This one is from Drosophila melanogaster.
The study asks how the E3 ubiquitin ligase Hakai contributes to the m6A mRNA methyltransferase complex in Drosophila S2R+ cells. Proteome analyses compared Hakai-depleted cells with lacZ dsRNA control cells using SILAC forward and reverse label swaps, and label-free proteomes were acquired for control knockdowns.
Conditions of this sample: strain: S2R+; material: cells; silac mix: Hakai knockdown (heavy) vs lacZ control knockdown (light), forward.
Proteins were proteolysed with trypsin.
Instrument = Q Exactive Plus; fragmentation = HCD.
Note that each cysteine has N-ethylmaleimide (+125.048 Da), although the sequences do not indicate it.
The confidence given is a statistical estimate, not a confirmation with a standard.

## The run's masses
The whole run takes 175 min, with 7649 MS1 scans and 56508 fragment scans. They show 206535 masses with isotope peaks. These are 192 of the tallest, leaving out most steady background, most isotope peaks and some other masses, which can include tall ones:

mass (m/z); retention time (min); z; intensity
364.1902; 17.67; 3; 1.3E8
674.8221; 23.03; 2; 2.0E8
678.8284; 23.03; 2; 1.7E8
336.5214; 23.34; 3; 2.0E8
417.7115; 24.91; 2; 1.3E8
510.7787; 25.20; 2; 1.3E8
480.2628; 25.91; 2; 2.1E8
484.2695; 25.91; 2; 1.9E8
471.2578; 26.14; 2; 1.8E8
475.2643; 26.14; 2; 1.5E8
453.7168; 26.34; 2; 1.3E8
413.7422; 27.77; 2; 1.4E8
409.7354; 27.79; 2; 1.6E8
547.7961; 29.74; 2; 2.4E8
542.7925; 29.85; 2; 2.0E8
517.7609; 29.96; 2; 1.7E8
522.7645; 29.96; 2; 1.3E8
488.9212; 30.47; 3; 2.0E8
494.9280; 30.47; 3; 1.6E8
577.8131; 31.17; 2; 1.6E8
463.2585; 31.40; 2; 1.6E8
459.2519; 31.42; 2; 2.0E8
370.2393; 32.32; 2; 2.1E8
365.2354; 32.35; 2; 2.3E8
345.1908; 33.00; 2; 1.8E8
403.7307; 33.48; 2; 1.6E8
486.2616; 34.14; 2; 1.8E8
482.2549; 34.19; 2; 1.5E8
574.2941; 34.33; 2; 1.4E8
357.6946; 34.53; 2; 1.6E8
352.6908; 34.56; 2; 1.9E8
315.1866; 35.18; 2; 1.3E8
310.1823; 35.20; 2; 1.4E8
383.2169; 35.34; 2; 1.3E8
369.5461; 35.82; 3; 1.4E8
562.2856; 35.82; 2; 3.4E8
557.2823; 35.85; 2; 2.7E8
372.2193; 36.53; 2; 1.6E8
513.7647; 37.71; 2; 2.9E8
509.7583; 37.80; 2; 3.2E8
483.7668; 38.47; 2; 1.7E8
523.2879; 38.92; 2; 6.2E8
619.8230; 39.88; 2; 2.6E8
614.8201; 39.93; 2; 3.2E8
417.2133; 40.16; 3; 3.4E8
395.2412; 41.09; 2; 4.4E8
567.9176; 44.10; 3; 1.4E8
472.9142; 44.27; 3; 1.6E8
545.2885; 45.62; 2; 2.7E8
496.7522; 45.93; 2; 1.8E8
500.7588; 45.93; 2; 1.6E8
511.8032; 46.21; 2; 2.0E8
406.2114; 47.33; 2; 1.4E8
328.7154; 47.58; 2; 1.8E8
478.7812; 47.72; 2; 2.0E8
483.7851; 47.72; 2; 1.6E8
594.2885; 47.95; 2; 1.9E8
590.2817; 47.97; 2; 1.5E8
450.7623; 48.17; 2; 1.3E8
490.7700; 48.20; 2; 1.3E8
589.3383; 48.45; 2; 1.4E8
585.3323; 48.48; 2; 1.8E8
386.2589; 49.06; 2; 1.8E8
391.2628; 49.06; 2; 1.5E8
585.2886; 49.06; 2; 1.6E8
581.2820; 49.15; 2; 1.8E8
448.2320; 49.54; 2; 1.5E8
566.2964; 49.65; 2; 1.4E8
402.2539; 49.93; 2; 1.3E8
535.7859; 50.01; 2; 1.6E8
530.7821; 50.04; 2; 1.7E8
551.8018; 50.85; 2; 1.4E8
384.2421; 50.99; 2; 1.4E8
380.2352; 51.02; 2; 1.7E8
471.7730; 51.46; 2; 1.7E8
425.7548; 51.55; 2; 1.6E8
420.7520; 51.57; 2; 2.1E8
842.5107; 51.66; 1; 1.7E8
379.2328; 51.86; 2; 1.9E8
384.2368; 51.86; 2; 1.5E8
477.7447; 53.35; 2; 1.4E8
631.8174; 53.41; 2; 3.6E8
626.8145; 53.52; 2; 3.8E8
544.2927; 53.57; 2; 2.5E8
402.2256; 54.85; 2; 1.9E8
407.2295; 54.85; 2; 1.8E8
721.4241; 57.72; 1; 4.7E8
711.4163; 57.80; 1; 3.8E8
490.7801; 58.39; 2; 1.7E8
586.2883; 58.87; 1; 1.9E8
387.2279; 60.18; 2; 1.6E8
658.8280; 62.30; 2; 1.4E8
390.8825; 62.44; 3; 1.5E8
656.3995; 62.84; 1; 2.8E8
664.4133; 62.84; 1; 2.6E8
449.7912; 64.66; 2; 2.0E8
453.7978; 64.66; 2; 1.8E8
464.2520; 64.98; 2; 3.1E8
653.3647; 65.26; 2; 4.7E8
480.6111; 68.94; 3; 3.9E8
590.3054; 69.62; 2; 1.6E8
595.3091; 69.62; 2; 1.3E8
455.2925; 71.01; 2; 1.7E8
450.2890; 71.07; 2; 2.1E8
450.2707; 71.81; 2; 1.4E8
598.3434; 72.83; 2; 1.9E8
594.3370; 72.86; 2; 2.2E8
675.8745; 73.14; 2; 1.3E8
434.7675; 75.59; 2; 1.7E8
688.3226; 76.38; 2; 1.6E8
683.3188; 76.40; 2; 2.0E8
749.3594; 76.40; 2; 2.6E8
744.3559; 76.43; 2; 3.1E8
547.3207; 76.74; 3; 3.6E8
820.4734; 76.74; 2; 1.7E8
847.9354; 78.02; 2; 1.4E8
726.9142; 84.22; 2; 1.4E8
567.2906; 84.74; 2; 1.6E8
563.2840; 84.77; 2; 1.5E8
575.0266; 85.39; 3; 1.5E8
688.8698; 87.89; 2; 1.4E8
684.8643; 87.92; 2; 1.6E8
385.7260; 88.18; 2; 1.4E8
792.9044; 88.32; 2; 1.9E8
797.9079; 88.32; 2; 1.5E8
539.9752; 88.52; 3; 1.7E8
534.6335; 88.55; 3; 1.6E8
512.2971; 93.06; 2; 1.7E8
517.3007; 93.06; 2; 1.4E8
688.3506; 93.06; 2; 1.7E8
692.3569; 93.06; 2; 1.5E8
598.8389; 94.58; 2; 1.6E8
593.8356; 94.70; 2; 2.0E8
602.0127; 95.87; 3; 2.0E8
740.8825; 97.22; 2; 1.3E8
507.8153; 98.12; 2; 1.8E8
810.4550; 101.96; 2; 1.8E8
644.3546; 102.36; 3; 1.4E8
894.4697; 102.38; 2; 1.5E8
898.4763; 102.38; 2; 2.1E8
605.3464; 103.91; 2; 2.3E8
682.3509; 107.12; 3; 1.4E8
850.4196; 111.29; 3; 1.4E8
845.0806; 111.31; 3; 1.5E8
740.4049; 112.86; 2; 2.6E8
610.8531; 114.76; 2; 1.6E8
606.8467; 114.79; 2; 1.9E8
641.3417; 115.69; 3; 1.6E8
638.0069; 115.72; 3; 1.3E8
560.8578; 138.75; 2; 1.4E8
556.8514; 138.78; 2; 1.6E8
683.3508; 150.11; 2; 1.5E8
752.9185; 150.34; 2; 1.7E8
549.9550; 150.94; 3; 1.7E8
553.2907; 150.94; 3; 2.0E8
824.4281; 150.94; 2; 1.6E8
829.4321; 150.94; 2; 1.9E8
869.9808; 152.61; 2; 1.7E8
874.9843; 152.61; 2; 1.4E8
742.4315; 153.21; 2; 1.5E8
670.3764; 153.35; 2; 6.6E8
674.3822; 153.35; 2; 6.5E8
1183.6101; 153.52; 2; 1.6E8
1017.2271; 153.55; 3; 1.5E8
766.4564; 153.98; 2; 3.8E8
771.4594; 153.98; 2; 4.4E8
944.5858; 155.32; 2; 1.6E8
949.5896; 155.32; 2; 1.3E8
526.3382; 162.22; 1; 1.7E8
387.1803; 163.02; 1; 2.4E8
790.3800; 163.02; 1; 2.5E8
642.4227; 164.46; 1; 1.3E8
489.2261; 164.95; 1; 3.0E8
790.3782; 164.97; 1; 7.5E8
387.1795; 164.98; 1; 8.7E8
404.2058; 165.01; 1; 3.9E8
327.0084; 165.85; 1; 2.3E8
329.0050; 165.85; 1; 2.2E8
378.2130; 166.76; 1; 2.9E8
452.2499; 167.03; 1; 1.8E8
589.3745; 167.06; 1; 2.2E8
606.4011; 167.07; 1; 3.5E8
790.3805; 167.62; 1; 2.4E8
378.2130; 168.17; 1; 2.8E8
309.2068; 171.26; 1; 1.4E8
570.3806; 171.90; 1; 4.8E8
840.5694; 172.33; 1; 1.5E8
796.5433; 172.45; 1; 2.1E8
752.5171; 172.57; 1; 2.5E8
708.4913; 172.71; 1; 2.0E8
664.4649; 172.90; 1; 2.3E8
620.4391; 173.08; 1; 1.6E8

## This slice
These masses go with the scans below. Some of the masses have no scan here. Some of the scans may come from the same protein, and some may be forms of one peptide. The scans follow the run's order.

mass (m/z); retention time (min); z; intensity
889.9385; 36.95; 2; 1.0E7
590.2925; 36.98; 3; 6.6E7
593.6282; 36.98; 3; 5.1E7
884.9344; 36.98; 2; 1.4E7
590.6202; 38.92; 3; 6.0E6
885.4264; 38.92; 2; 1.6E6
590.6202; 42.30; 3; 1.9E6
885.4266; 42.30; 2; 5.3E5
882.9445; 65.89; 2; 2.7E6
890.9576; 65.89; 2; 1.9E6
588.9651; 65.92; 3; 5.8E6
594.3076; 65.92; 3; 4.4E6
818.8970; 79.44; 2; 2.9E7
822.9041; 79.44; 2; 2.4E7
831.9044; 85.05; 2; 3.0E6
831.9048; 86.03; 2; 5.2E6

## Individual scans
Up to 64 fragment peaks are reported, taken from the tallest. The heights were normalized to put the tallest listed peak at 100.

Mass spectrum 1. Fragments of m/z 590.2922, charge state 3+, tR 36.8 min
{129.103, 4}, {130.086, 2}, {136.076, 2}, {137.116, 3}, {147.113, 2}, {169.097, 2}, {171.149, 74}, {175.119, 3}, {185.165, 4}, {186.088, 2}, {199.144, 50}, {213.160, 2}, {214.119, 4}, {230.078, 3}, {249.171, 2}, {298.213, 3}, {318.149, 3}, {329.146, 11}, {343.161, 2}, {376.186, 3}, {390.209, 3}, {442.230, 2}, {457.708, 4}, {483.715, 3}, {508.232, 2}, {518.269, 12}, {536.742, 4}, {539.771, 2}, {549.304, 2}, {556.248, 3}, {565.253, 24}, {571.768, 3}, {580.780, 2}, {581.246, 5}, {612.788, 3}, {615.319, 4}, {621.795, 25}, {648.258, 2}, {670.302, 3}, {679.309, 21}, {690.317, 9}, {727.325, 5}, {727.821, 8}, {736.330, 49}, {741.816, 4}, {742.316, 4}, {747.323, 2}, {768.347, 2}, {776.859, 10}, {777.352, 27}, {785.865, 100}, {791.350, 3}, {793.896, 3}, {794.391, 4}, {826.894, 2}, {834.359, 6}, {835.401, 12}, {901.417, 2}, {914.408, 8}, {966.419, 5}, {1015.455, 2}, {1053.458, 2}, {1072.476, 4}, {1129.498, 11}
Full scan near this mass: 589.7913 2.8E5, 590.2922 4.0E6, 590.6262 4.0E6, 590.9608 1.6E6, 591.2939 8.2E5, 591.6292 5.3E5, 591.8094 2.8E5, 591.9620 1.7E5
Peptide candidates: {"VVVNDLGGTHSGDGASQR": "very high"}
Peak assignments:
171.149  a2
175.119  y1
199.144  b2
214.119  VN internal
230.078  ND internal
298.213  b3
329.146  VND internal
343.161  NDL internal
390.209  y3
442.230  VNDL internal
457.708  y9++
508.232  y10++
518.269  y5
536.742  y11++
556.248  y12-H2O++
565.253  y12++
612.788  y13-H2O++
621.795  y13++
670.302  y14-H2O++
679.309  y14++
690.317  y7
727.325  y15-H2O++
727.821  y15-NH3++
736.330  y15++
776.859  y16-H2O++
777.352  y8
785.865  y16++
835.401  y17++
914.408  y9
1015.455  y10
1072.476  y11
1129.498  y12

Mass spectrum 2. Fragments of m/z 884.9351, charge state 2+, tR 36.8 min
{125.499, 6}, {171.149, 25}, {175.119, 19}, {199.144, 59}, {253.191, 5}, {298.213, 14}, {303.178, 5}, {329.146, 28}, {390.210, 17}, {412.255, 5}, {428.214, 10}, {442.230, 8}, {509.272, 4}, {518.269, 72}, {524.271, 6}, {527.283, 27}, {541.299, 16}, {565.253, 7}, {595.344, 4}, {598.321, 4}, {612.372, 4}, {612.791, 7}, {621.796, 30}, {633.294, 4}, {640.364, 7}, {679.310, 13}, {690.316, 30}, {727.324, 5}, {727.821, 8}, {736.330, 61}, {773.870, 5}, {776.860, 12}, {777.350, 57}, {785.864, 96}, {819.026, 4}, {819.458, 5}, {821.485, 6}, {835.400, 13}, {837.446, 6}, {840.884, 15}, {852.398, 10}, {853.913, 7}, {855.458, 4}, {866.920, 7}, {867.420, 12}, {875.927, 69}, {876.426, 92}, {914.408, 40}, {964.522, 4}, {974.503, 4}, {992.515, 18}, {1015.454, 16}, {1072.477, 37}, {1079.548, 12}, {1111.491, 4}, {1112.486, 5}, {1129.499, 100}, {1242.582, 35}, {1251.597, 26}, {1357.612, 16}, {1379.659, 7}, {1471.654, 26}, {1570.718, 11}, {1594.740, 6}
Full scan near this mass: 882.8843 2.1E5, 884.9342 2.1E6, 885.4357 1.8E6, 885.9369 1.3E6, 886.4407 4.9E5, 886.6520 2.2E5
Same neutral mass as scan 1, at another charge and at about the same time. The peaks in common include scan 1's y11, y12, y12++, y13++, y14++, y15++, y16++ and y17++.
Peptide candidates: {"VVVNDLGGTHSGDGASQR": "very high"}
Peak assignments:
171.149  a2
175.119  y1
199.144  b2
298.213  b3
303.178  y2
329.146  VND internal
390.210  y3
412.255  b4
428.214  VVND internal
442.230  VNDL internal
509.272  b5-H2O
518.269  y5
527.283  b5
565.253  y12++
612.372  a6
612.791  y13-H2O++
621.796  y13++
633.294  y6
640.364  b6
679.310  y14++
690.316  y7
727.324  y15-H2O++
727.821  y15-NH3++
736.330  y15++
776.860  y16-H2O++
777.350  y8
785.864  y16++
835.400  y17++
837.446  b9-H2O
855.458  b9
875.927  p-H2O++
876.426  p-NH3++
914.408  y9
964.522  a10
974.503  b10-H2O
992.515  b10
1015.454  y10
1072.477  y11
1079.548  b11
1111.491  y12-H2O
1112.486  y12-H2O iso1
1129.499  y12
1242.582  y13
1251.597  b13
1357.612  y14
1379.659  b15
1471.654  y15
1570.718  y16
1594.740  b17

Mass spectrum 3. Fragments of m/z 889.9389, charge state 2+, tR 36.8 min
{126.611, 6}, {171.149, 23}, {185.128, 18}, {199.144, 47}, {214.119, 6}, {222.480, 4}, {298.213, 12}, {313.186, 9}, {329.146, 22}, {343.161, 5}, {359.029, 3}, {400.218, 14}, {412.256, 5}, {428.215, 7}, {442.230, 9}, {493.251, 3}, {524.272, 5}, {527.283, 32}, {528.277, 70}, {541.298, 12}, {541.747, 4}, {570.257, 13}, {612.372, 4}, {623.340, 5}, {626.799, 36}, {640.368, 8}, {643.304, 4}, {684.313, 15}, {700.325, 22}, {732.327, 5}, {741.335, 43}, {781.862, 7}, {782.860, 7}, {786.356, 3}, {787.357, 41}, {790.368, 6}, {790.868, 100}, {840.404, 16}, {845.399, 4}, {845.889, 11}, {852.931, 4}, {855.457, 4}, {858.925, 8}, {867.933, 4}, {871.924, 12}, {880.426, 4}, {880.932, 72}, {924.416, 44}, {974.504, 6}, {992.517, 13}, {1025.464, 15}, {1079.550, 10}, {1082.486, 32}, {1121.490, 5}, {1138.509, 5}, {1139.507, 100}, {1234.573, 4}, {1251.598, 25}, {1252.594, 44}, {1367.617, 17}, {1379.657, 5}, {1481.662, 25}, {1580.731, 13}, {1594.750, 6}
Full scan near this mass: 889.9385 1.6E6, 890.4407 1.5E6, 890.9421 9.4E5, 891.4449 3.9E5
Against scan 2, the neutral mass is about 10.01 Da heavier. The peaks in common include scan 2's b5, b6, b9, b10, b11, b13, b15 and b17. Moved by the same mass: that scan's y1 to 185.128, y2 to 313.186, y3 to 400.218, y5 to 528.277, y6 to 643.304.
Peptide candidates: {"VVVNDLGGTHSGDGASQR[+10.0083]": "very high"}
Peak assignments:
171.149  a2
185.128  y1
199.144  b2
214.119  VN internal
298.213  b3
313.186  y2
329.146  VND internal
343.161  NDL internal
400.218  y3
412.256  b4
428.215  VVND internal
442.230  VNDL internal
527.283  b5
528.277  y5
541.747  y11++
570.257  y12++
612.372  a6
623.340  b6-NH3
626.799  y13++
640.368  b6
643.304  y6
684.313  y14++
700.325  y7
732.327  y15-H2O++
741.335  y15++
781.862  y16-H2O++
787.357  y8
790.868  y16++
840.404  y17++
855.457  b9
880.932  p-H2O++
924.416  y9
974.504  b10-H2O
992.517  b10
1025.464  y10
1079.550  b11
1082.486  y11
1121.490  y12-H2O
1139.507  y12
1234.573  b13-NH3
1251.598  b13
1252.594  y13
1367.617  y14
1379.657  b15
1481.662  y15
1580.731  y16
1594.750  b17

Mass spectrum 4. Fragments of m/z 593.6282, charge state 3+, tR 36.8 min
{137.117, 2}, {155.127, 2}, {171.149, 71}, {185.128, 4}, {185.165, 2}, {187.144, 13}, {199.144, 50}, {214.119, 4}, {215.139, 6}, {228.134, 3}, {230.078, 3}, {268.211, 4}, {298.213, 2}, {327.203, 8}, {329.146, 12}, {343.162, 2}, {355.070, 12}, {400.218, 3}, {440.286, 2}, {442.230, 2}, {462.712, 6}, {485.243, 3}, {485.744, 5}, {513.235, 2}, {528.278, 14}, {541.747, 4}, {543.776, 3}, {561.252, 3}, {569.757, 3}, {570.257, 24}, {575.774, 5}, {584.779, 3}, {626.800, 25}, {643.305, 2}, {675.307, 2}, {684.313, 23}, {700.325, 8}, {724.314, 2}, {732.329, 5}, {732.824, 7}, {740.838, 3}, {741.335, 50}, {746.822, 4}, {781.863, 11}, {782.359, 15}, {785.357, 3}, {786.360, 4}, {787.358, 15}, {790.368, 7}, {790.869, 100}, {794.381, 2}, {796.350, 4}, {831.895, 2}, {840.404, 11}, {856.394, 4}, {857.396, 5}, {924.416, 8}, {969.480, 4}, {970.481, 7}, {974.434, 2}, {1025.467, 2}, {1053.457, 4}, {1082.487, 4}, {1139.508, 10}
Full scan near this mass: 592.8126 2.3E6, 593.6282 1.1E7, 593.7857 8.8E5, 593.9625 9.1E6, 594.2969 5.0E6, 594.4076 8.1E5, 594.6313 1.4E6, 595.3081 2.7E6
The same neutral mass as scan 3, in a different charge state and at about the same time. The peaks in common include that scan's y11++, y12, y12++, y13++, y14++, y15++, y16++ and y17++.
Peptide candidates: {"VVVNDLGGTHSGDGASQR[+10.0083]": "very high"}
Peak assignments:
171.149  a2
185.128  y1
199.144  b2
214.119  VN internal
228.134  LGG internal
230.078  ND internal
298.213  b3
329.146  VND internal
343.162  NDL internal
400.218  y3
442.230  VNDL internal
462.712  y9++
513.235  y10++
528.278  y5
541.747  y11++
561.252  y12-H2O++
570.257  y12++
626.800  y13++
643.305  y6
675.307  y14-H2O++
684.313  y14++
700.325  y7
732.329  y15-H2O++
732.824  y15-NH3++
741.335  y15++
781.863  y16-H2O++
782.359  y16-NH3++
787.358  y8
790.869  y16++
831.895  y17-NH3++
840.404  y17++
924.416  y9
1025.467  y10
1082.487  y11
1139.508  y12

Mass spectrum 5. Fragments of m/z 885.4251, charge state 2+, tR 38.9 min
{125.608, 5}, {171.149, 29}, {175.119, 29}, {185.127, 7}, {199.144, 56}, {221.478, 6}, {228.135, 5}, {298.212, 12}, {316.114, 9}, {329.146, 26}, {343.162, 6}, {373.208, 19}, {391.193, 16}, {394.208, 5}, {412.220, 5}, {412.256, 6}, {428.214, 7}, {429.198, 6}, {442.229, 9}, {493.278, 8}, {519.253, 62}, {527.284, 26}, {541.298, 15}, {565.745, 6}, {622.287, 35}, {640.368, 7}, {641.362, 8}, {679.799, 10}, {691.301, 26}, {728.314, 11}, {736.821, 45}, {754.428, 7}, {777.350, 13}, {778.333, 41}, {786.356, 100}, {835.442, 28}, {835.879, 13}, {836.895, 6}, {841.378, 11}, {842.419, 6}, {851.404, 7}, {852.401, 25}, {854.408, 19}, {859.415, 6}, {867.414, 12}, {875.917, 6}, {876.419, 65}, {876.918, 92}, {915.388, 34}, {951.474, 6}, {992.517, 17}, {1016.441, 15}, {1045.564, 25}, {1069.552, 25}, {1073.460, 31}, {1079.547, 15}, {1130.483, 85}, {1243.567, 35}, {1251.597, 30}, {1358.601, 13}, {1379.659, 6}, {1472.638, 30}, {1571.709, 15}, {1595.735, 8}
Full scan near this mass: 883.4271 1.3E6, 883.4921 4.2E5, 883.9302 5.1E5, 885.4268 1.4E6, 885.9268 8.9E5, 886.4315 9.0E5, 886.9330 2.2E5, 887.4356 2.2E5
Against scan 2, the neutral mass is about 0.98 Da heavier. Recurring here: that scan's b4, b5, b6, b10, b11, b13, b15 and y1. Moved by the same mass: that scan's b17 to 1595.735, y3 to 391.193, y5 to 519.253, y7 to 691.301, y8 to 778.333.
Peptide candidates: {"VVVNDLGGTHSGDGASQ[+0.9840]R": "very high"}
Peak assignments:
171.149  a2
175.119  y1
199.144  b2
228.135  LGG internal
298.212  b3
329.146  VND internal
343.162  NDL internal
391.193  y3
412.256  b4
428.214  VVND internal
442.229  VNDL internal
519.253  y5
527.284  b5
565.745  y12++
622.287  y13++
640.368  b6
679.799  y14++
691.301  y7
728.314  y15-NH3++
736.821  y15++
777.350  y16-H2O++
778.333  y8
786.356  y16++
876.419  p-H2O++
876.918  p-NH3++
915.388  y9
992.517  b10
1016.441  y10
1073.460  y11
1079.547  b11
1130.483  y12
1243.567  y13
1251.597  b13
1358.601  y14
1379.659  b15
1472.638  y15
1571.709  y16
1595.735  b17

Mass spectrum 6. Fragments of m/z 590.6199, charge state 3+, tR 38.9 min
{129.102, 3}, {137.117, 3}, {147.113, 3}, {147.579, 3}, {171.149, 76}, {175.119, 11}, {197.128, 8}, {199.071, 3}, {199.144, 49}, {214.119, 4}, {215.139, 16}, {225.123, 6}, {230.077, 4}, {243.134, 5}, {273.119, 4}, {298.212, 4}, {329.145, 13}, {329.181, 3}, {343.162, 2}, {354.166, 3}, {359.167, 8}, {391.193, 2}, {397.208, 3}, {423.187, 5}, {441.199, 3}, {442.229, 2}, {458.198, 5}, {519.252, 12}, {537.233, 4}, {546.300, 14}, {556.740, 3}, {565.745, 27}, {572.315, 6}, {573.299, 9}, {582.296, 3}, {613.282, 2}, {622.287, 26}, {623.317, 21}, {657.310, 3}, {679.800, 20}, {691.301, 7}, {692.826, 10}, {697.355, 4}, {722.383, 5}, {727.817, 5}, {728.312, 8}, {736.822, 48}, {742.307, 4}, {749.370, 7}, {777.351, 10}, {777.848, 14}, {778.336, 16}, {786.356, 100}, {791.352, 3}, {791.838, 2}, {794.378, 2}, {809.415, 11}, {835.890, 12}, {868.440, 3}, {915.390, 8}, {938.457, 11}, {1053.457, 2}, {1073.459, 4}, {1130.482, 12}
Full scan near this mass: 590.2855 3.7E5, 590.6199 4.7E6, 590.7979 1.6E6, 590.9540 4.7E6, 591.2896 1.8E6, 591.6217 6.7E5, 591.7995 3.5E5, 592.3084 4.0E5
The same neutral mass as scan 5, at another charge and at about the same time. The peaks in common include that scan's y9, y11, y12, y12++, y13++, y14++, y15++ and y16++.
Peptide candidates: {"VVVNDLGGTHSGDGASQ[+0.9840]R": "very high"}
Peak assignments:
171.149  a2
175.119  y1
199.144  b2
214.119  VN internal
230.077  ND internal
298.212  b3
329.145  VND internal
329.181  LGGT internal
343.162  NDL internal
391.193  y3
442.229  VNDL internal
458.198  y9++
519.252  y5
537.233  y11++
556.740  y12-H2O++
565.745  y12++
613.282  y13-H2O++
622.287  y13++
679.800  y14++
691.301  y7
727.817  y15-H2O++
728.312  y15-NH3++
736.822  y15++
777.351  y16-H2O++
777.848  y16-NH3++
778.336  y8
786.356  y16++
835.890  y17++
915.390  y9
1073.459  y11
1130.482  y12

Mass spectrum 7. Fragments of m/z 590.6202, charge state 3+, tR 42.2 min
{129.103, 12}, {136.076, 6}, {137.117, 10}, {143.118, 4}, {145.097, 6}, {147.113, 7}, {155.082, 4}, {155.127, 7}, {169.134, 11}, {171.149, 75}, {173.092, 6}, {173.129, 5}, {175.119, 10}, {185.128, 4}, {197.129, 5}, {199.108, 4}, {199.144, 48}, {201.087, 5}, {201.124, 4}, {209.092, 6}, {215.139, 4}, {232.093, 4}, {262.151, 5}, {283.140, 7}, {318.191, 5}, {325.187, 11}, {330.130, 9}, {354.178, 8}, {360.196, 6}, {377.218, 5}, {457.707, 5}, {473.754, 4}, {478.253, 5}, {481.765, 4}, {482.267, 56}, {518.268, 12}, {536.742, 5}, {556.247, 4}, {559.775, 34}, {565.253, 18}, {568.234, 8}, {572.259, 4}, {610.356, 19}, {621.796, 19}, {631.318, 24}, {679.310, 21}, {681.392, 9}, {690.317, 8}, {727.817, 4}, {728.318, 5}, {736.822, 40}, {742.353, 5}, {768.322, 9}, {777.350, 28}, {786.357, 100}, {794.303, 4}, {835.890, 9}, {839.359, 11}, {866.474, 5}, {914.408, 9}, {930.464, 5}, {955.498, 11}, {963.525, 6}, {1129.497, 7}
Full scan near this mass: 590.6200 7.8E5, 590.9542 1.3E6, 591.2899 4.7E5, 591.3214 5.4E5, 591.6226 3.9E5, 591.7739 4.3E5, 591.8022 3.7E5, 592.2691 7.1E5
Same precursor as scan 6, but 3 min later. A modification may sit on another residue here, which would move the fragments between the two sites. Shared peaks include that scan's b2, y1, y15++, y16++ and y17++.
Peptide candidates: {"VVVN[+0.9840]DLGGTHSGDGASQR": "very high"}
Peak assignments:
171.149  a2
175.119  y1
199.144  b2
330.130  VN[+0.9840]D internal
457.707  y9++
518.268  y5
536.742  y11++
556.247  y12-H2O++
565.253  y12++
621.796  y13++
679.310  y14++
690.317  y7
727.817  y15-H2O++
728.318  y15-H2O++ iso1
736.822  y15++
777.350  y8
786.357  y16++
835.890  y17++
914.408  y9
1129.497  y12

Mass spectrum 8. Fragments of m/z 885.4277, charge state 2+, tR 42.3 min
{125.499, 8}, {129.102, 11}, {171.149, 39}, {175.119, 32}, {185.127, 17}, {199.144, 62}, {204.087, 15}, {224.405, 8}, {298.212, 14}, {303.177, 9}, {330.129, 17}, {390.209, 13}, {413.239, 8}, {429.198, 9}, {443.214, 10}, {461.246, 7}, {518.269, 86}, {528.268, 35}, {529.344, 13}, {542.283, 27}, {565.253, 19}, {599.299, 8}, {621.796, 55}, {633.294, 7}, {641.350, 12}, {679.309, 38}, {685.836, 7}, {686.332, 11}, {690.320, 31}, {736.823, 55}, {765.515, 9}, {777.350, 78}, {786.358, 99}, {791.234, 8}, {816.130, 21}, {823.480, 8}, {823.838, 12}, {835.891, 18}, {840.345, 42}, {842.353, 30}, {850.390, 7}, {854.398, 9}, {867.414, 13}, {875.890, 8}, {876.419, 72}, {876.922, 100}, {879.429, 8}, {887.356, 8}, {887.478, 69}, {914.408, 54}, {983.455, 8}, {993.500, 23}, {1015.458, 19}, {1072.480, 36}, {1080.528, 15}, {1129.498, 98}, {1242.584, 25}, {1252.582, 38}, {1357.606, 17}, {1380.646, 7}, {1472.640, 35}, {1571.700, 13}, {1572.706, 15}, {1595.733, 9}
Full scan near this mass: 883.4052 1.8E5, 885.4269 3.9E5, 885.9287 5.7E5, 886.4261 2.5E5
The same neutral mass as scan 7, in a different charge state and at about the same time. The peaks in common include that scan's y9, y12, y12++, y13++, y14++, y15++, y16++ and y17++.
Peptide candidates: {"VVVN[+0.9840]DLGGTHSGDGASQR": "very high"}
Peak assignments:
171.149  a2
175.119  y1
199.144  b2
298.212  b3
303.177  y2
330.129  VN[+0.9840]D internal
390.209  y3
413.239  b4
429.198  VVN[+0.9840]D internal
443.214  VN[+0.9840]DL internal
461.246  y4
518.269  y5
528.268  b5
565.253  y12++
621.796  y13++
633.294  y6
641.350  b6
679.309  y14++
690.320  y7
736.823  y15++
777.350  y8
786.358  y16++
835.891  y17++
876.419  p-H2O++
876.922  p-H2O++ iso1
914.408  y9
993.500  b10
1015.458  y10
1072.480  y11
1080.528  b11
1129.498  y12
1242.584  y13
1252.582  b13
1357.606  y14
1380.646  b15
1472.640  y15
1571.700  y16
1572.706  y16 iso1
1595.733  b17

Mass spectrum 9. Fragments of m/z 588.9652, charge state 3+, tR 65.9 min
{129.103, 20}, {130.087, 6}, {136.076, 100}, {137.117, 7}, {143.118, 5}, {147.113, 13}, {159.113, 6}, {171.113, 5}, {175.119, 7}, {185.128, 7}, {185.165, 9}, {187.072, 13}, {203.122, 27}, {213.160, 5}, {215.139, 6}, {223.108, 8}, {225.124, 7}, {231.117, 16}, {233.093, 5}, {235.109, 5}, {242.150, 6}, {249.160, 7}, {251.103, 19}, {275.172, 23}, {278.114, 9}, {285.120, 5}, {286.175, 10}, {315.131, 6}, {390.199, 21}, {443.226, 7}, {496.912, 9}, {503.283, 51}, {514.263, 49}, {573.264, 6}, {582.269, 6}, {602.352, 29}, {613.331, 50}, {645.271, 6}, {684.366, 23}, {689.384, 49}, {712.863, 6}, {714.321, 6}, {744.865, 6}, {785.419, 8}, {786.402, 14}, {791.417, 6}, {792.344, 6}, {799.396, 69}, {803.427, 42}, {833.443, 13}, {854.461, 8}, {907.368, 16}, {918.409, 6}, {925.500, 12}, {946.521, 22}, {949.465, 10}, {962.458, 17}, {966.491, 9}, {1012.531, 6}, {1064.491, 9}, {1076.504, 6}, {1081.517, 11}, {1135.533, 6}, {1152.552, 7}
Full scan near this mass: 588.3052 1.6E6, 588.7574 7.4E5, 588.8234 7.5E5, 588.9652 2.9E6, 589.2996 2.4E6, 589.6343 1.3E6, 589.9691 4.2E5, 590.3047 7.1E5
Peptide candidates: {"KAGGEAVADYNSVIDGAK": "very high"}
Peak assignments:
129.103  y1-H2O
130.087  y1-NH3
136.076  imm. Y
143.118  AV-CO internal
147.113  y1
171.113  AV internal
185.165  VI-CO internal
187.072  GE internal
213.160  VI internal
242.150  AVA internal
275.172  y3
278.114  YN internal
315.131  AGGE internal
390.199  y4
443.226  b5
503.283  y5
514.263  b6
573.264  b12-H2O++
582.269  b12++
602.352  y6
613.331  b7
684.366  b8
689.384  y7
785.419  y8-H2O
786.402  y8-NH3
799.396  b9
803.427  y8
949.465  y9-NH3
962.458  b10
966.491  y9
1064.491  y10-NH3
1076.504  b11
1081.517  y10
1135.533  y11-NH3
1152.552  y11

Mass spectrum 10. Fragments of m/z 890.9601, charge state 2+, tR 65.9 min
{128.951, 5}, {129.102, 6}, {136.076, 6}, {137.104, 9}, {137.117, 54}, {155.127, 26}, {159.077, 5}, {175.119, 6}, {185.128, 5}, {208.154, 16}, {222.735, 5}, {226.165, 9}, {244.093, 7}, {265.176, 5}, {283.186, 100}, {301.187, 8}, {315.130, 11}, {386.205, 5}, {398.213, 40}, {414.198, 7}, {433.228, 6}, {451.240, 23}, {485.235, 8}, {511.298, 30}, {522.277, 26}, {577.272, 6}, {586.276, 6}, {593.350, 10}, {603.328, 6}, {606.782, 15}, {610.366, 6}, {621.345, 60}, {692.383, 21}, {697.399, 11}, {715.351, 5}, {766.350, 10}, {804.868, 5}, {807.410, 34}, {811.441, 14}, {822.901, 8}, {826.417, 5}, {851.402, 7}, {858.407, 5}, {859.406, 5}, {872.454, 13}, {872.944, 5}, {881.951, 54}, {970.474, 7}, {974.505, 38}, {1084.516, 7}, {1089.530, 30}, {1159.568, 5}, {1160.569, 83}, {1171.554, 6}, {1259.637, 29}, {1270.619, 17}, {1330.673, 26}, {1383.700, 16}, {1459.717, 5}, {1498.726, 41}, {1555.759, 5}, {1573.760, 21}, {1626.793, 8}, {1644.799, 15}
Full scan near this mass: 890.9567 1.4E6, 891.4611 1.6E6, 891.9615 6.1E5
Peptide candidates: {"K[+8.0142]AGGEAVADYNSVIDGAK[+8.0142]": "very high"}
Peak assignments:
136.076  imm. Y
137.117  y1-H2O
155.127  y1
208.154  b2
226.165  y2
244.093  GGE internal
265.176  b3
283.186  y3
315.130  AGGE internal
398.213  y4
433.228  b5-H2O
451.240  b5
511.298  y5
522.277  b6
577.272  b12-H2O++
586.276  b12++
593.350  a7
610.366  y6
621.345  b7
692.383  b8
697.399  y7
807.410  b9
811.441  y8
822.901  y17++
881.951  p-H2O++
970.474  b10
974.505  y9
1084.516  b11
1089.530  y10
1160.569  y11
1171.554  b12
1259.637  y12
1270.619  b13
1330.673  y13
1383.700  b14
1459.717  y14
1498.726  b15
1555.759  b16
1573.760  y16
1626.793  b17
1644.799  y17

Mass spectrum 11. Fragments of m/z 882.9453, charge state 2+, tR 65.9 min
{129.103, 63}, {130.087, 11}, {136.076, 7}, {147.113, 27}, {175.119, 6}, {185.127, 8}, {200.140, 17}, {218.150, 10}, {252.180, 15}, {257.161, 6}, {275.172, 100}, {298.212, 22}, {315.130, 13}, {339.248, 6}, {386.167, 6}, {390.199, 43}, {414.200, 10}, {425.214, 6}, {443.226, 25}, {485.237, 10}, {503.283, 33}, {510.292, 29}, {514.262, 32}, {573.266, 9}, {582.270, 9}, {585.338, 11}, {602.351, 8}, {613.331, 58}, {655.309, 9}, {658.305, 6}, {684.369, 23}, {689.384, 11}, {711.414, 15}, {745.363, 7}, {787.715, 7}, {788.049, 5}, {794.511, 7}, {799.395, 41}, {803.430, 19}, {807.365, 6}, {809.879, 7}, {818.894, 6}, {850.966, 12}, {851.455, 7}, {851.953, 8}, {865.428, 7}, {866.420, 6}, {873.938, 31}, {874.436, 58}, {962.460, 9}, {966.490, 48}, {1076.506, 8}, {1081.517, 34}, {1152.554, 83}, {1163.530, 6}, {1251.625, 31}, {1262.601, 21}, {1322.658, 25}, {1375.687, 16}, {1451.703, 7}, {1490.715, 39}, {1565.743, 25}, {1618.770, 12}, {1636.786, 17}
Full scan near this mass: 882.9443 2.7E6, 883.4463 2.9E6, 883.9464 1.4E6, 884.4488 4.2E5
The same neutral mass as scan 9, in a different charge state and at about the same time. Shared peaks include scan 9's y4, y5, y6, y7, y8, y9, y10 and y11.
Peptide candidates: {"KAGGEAVADYNSVIDGAK": "very high"}
Peak assignments:
129.103  y1-H2O
130.087  y1-NH3
136.076  imm. Y
147.113  y1
200.140  b2
218.150  y2
257.161  b3
275.172  y3
315.130  AGGE internal
390.199  y4
425.214  b5-H2O
443.226  b5
503.283  y5
514.262  b6
573.266  b12-H2O++
582.270  b12++
585.338  a7
602.351  y6
613.331  b7
684.369  b8
689.384  y7
799.395  b9
803.430  y8
818.894  y17++
873.938  p-H2O++
874.436  p-NH3++
962.460  b10
966.490  y9
1076.506  b11
1081.517  y10
1152.554  y11
1163.530  b12
1251.625  y12
1262.601  b13
1322.658  y13
1375.687  b14
1451.703  y14
1490.715  b15
1565.743  y16
1618.770  b17
1636.786  y17

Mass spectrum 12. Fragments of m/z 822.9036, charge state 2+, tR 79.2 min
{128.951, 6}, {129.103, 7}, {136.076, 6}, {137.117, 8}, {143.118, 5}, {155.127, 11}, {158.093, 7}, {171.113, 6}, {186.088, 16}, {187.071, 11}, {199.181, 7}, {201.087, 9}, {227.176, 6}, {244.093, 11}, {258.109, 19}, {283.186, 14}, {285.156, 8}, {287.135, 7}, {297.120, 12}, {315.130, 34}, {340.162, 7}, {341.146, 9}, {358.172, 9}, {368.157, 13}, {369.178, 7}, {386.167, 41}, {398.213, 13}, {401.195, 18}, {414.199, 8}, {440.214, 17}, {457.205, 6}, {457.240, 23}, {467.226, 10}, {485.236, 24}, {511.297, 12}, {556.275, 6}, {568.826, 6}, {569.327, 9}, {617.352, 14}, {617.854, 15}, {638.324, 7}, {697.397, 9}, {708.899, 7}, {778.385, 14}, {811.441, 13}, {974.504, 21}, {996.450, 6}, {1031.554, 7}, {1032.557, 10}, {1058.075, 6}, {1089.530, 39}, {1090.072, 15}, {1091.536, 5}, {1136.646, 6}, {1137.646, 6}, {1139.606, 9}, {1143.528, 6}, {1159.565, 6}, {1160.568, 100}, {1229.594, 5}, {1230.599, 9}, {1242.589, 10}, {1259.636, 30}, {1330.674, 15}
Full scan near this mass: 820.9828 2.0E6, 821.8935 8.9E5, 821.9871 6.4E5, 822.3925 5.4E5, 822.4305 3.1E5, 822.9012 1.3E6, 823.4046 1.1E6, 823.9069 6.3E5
Against scan 10, this peptide measures about 136.11 Da lighter. Recurring here: that scan's y5, y7, y8, y9, y10, y11, y12 and y13. Shifted by that mass: that scan's b5 to 315.130 (b4 here), b6 to 386.167 (b5 here), b7 to 485.236 (b6 here), b8 to 556.275 (b7 here).
Peptide candidates: {"AGGEAVADYNSVIDGAK[+8.0142]": "very high"}
Peak assignments:
136.076  imm. Y
137.117  y1-H2O
143.118  AV-CO internal
155.127  y1
158.093  a3
171.113  AV internal
186.088  b3
187.071  GE internal
201.087  EA internal
244.093  GGE internal
258.109  GEA internal
283.186  y3
287.135  a4
297.120  b4-H2O
315.130  b4
358.172  a5
368.157  b5-H2O
386.167  b5
398.213  y4
457.240  a6
467.226  b6-H2O
485.236  b6
511.297  y5
556.275  b7
697.397  y7
778.385  y16-H2O++
811.441  y8
974.504  y9
1089.530  y10
1160.568  y11
1259.636  y12
1330.674  y13

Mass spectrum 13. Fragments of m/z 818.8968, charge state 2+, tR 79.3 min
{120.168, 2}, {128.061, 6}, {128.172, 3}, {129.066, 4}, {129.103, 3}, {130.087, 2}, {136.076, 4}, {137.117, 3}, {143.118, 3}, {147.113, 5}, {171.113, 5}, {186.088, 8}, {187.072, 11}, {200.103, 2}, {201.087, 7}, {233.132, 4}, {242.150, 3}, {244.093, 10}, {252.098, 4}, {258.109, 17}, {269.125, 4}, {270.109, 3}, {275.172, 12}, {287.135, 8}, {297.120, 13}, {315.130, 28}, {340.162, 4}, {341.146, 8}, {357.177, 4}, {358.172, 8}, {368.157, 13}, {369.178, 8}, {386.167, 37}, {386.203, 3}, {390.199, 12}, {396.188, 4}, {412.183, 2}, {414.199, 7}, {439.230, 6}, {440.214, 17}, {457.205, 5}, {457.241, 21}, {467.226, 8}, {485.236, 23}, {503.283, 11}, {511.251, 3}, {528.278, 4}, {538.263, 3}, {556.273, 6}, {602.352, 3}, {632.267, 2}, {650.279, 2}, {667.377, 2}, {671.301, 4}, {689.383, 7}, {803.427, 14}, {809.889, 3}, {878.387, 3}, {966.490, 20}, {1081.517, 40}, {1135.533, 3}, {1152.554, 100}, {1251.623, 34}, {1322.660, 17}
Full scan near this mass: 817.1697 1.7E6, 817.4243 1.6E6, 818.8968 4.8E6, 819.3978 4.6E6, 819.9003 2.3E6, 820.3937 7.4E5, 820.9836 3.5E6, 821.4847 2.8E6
Against scan 12, this peptide measures about 8.01 Da lighter. Recurring here: that scan's b3, b4, b5, b6 and b7. Shifted by that mass: scan 12's y1 to 147.113, y3 to 275.172, y4 to 390.199, y5 to 503.283, y7 to 689.383.
Peptide candidates: {"AGGEAVADYNSVIDGAK": "very high"}
Peak assignments:
129.066  b2
129.103  y1-H2O
130.087  y1-NH3
136.076  imm. Y
143.118  AV-CO internal
147.113  y1
171.113  AV internal
186.088  b3
187.072  GE internal
201.087  EA internal
242.150  AVA internal
244.093  GGE internal
258.109  GEA internal
275.172  y3
287.135  a4
297.120  b4-H2O
315.130  b4
357.177  GEAV internal
358.172  a5
368.157  b5-H2O
386.167  b5
390.199  y4
457.241  a6
467.226  b6-H2O
485.236  b6
503.283  y5
528.278  a7
538.263  b7-H2O
556.273  b7
602.352  y6
671.301  b8
689.383  y7
803.427  y8
809.889  p-H2O++
966.490  y9
1081.517  y10
1135.533  y11-NH3
1152.554  y11
1251.623  y12
1322.660  y13

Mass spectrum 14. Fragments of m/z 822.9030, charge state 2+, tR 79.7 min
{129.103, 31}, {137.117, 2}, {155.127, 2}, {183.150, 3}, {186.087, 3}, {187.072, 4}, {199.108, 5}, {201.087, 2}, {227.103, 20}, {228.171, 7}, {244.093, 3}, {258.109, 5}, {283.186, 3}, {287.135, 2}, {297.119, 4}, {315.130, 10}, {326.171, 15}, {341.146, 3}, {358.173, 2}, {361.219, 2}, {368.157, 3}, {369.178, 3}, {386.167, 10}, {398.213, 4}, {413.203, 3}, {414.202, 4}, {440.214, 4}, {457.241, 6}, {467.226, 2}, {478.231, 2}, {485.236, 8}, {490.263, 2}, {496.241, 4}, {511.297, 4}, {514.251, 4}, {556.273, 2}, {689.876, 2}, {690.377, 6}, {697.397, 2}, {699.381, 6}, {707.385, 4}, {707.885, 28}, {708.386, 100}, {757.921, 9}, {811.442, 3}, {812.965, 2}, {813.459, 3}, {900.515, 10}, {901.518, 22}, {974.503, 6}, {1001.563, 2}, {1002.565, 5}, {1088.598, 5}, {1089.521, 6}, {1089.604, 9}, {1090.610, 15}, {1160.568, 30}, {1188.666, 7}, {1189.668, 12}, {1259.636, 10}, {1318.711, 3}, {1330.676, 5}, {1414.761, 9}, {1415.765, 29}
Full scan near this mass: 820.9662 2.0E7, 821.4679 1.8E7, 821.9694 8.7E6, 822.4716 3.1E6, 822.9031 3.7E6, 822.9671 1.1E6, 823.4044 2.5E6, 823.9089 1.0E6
The same precursor as scan 12 and at about the same time. The peaks in common include scan 12's y5, y7, y8, y9, y10, y11, y12 and y13.
Peptide candidates: {"AGGEAVADYNSVIDGAK[+8.0142]": "very high"}
Peak assignments:
137.117  y1-H2O
155.127  y1
186.087  b3
244.093  GGE internal
258.109  GEA internal
283.186  y3
287.135  a4
297.119  b4-H2O
315.130  b4
358.173  a5
368.157  b5-H2O
386.167  b5
398.213  y4
457.241  a6
467.226  b6-H2O
485.236  b6
511.297  y5
556.273  b7
697.397  y7
811.442  y8
974.503  y9
1089.521  y10
1160.568  y11
1259.636  y12
1330.676  y13

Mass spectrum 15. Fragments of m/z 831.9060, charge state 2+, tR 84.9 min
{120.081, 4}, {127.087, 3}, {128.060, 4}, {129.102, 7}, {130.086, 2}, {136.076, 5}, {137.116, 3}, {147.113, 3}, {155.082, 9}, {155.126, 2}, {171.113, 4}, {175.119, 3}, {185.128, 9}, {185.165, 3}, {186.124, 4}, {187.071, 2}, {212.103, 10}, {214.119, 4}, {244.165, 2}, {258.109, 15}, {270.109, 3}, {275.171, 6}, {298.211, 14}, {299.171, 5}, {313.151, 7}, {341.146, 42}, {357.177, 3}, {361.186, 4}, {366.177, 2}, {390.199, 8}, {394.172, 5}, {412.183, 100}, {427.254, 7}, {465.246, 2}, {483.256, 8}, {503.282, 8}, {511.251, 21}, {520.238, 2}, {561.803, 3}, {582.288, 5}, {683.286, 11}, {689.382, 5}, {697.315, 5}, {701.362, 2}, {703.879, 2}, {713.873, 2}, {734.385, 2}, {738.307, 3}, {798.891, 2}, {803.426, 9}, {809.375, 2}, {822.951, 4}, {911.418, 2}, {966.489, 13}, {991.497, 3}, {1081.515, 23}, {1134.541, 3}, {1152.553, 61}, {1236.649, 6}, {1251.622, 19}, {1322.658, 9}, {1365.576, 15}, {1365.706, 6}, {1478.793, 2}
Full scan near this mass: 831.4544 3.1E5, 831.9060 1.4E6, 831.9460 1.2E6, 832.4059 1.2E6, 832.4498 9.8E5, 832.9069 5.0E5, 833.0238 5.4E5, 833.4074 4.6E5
Against scan 13, the neutral mass is about 26.02 Da heavier. The peaks in common include scan 13's y5, y7, y8, y9, y10, y11, y12 and y13. Moved by the same mass: scan 13's b2 to 155.082, b3 to 212.103, b4 to 341.146, b5 to 412.183, b6 to 511.251.
Peptide candidates: {"[+26.0157]-AGGEAVADYNSVIDGAK": "high"}
Peak assignments:
127.087  a2
129.102  y1-H2O
130.086  y1-NH3
136.076  imm. Y
147.113  y1
155.082  b2
171.113  AV internal
187.071  GE internal
212.103  b3
258.109  GEA internal
275.171  y3
313.151  a4
341.146  b4
357.177  GEAV internal
390.199  y4
394.172  b5-H2O
412.183  b5
483.256  a6
503.282  y5
511.251  b6
582.288  b7
689.382  y7
697.315  b8
803.426  y8
966.489  y9
1081.515  y10
1134.541  y11-H2O
1152.553  y11
1251.622  y12
1322.658  y13

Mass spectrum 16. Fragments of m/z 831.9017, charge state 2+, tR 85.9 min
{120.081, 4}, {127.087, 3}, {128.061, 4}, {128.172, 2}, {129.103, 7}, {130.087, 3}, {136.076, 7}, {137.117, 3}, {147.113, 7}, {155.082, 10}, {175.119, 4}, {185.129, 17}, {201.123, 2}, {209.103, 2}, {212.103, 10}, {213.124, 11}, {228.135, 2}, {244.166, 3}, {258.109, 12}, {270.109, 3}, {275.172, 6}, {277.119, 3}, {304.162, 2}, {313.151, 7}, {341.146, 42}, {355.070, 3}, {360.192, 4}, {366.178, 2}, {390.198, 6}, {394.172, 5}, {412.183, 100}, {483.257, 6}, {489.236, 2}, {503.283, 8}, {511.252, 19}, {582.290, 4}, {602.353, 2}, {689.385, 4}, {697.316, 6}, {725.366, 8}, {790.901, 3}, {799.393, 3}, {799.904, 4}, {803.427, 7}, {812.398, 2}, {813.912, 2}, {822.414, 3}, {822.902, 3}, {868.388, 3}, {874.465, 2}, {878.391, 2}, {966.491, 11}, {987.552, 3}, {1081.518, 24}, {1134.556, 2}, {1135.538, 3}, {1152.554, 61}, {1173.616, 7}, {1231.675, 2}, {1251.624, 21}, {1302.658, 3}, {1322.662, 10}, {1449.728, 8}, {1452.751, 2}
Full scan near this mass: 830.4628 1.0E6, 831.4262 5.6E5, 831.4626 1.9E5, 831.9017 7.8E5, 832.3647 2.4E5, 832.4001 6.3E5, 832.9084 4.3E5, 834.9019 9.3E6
The same precursor as scan 15. Shared peaks include that scan's y5, y7, y8, y9, y10, y11, y12 and y13.
Peptide candidates: {"[+26.0157]-AGGEAVADYNSVIDGAK": "high"}
Peak assignments:
127.087  a2
129.103  y1-H2O
130.087  y1-NH3
136.076  imm. Y
147.113  y1
155.082  b2
201.123  y2-NH3
212.103  b3
258.109  GEA internal
275.172  y3
313.151  a4
341.146  b4
390.198  y4
394.172  b5-H2O
412.183  b5
483.257  a6
503.283  y5
511.252  b6
582.290  b7
602.353  y6
689.385  y7
697.316  b8
803.427  y8
822.902  p-H2O++
966.491  y9
1081.518  y10
1135.538  y11-NH3
1152.554  y11
1251.624  y12
1322.662  y13

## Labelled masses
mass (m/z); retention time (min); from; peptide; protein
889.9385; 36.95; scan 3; VVVNDLGGTHSGDGASQR[+10.0083]; Mfe2
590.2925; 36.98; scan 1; VVVNDLGGTHSGDGASQR; Mfe2
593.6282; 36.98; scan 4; VVVNDLGGTHSGDGASQR[+10.0083]; Mfe2
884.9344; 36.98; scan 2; VVVNDLGGTHSGDGASQR; Mfe2
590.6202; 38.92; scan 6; VVVNDLGGTHSGDGASQ[+0.9840]R; Mfe2
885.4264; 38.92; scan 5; VVVNDLGGTHSGDGASQ[+0.9840]R; Mfe2
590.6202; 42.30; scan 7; VVVN[+0.9840]DLGGTHSGDGASQR; Mfe2
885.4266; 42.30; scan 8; VVVN[+0.9840]DLGGTHSGDGASQR; Mfe2
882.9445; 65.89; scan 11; KAGGEAVADYNSVIDGAK; Mfe2
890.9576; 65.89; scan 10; K[+8.0142]AGGEAVADYNSVIDGAK[+8.0142]; Mfe2
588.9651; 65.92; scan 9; KAGGEAVADYNSVIDGAK; Mfe2
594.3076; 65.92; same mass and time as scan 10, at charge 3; K[+8.0142]AGGEAVADYNSVIDGAK[+8.0142]; Mfe2
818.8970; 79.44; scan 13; AGGEAVADYNSVIDGAK; Mfe2
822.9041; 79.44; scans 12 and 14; AGGEAVADYNSVIDGAK[+8.0142]; Mfe2
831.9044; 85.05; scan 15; [+26.0157]-AGGEAVADYNSVIDGAK; Mfe2
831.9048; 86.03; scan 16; [+26.0157]-AGGEAVADYNSVIDGAK; Mfe2

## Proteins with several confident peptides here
- Scans 1, 2, 3, 4, 5, 6, 7, 8, 9, 10, 11, 12, 13, 14, 15 and 16: 3 peptides of Peroxisomal multifunctional enzyme type 2 (Mfe2, Q9VXJ0). These scans cover residues 39-56 and 67-84 of its 598 residues.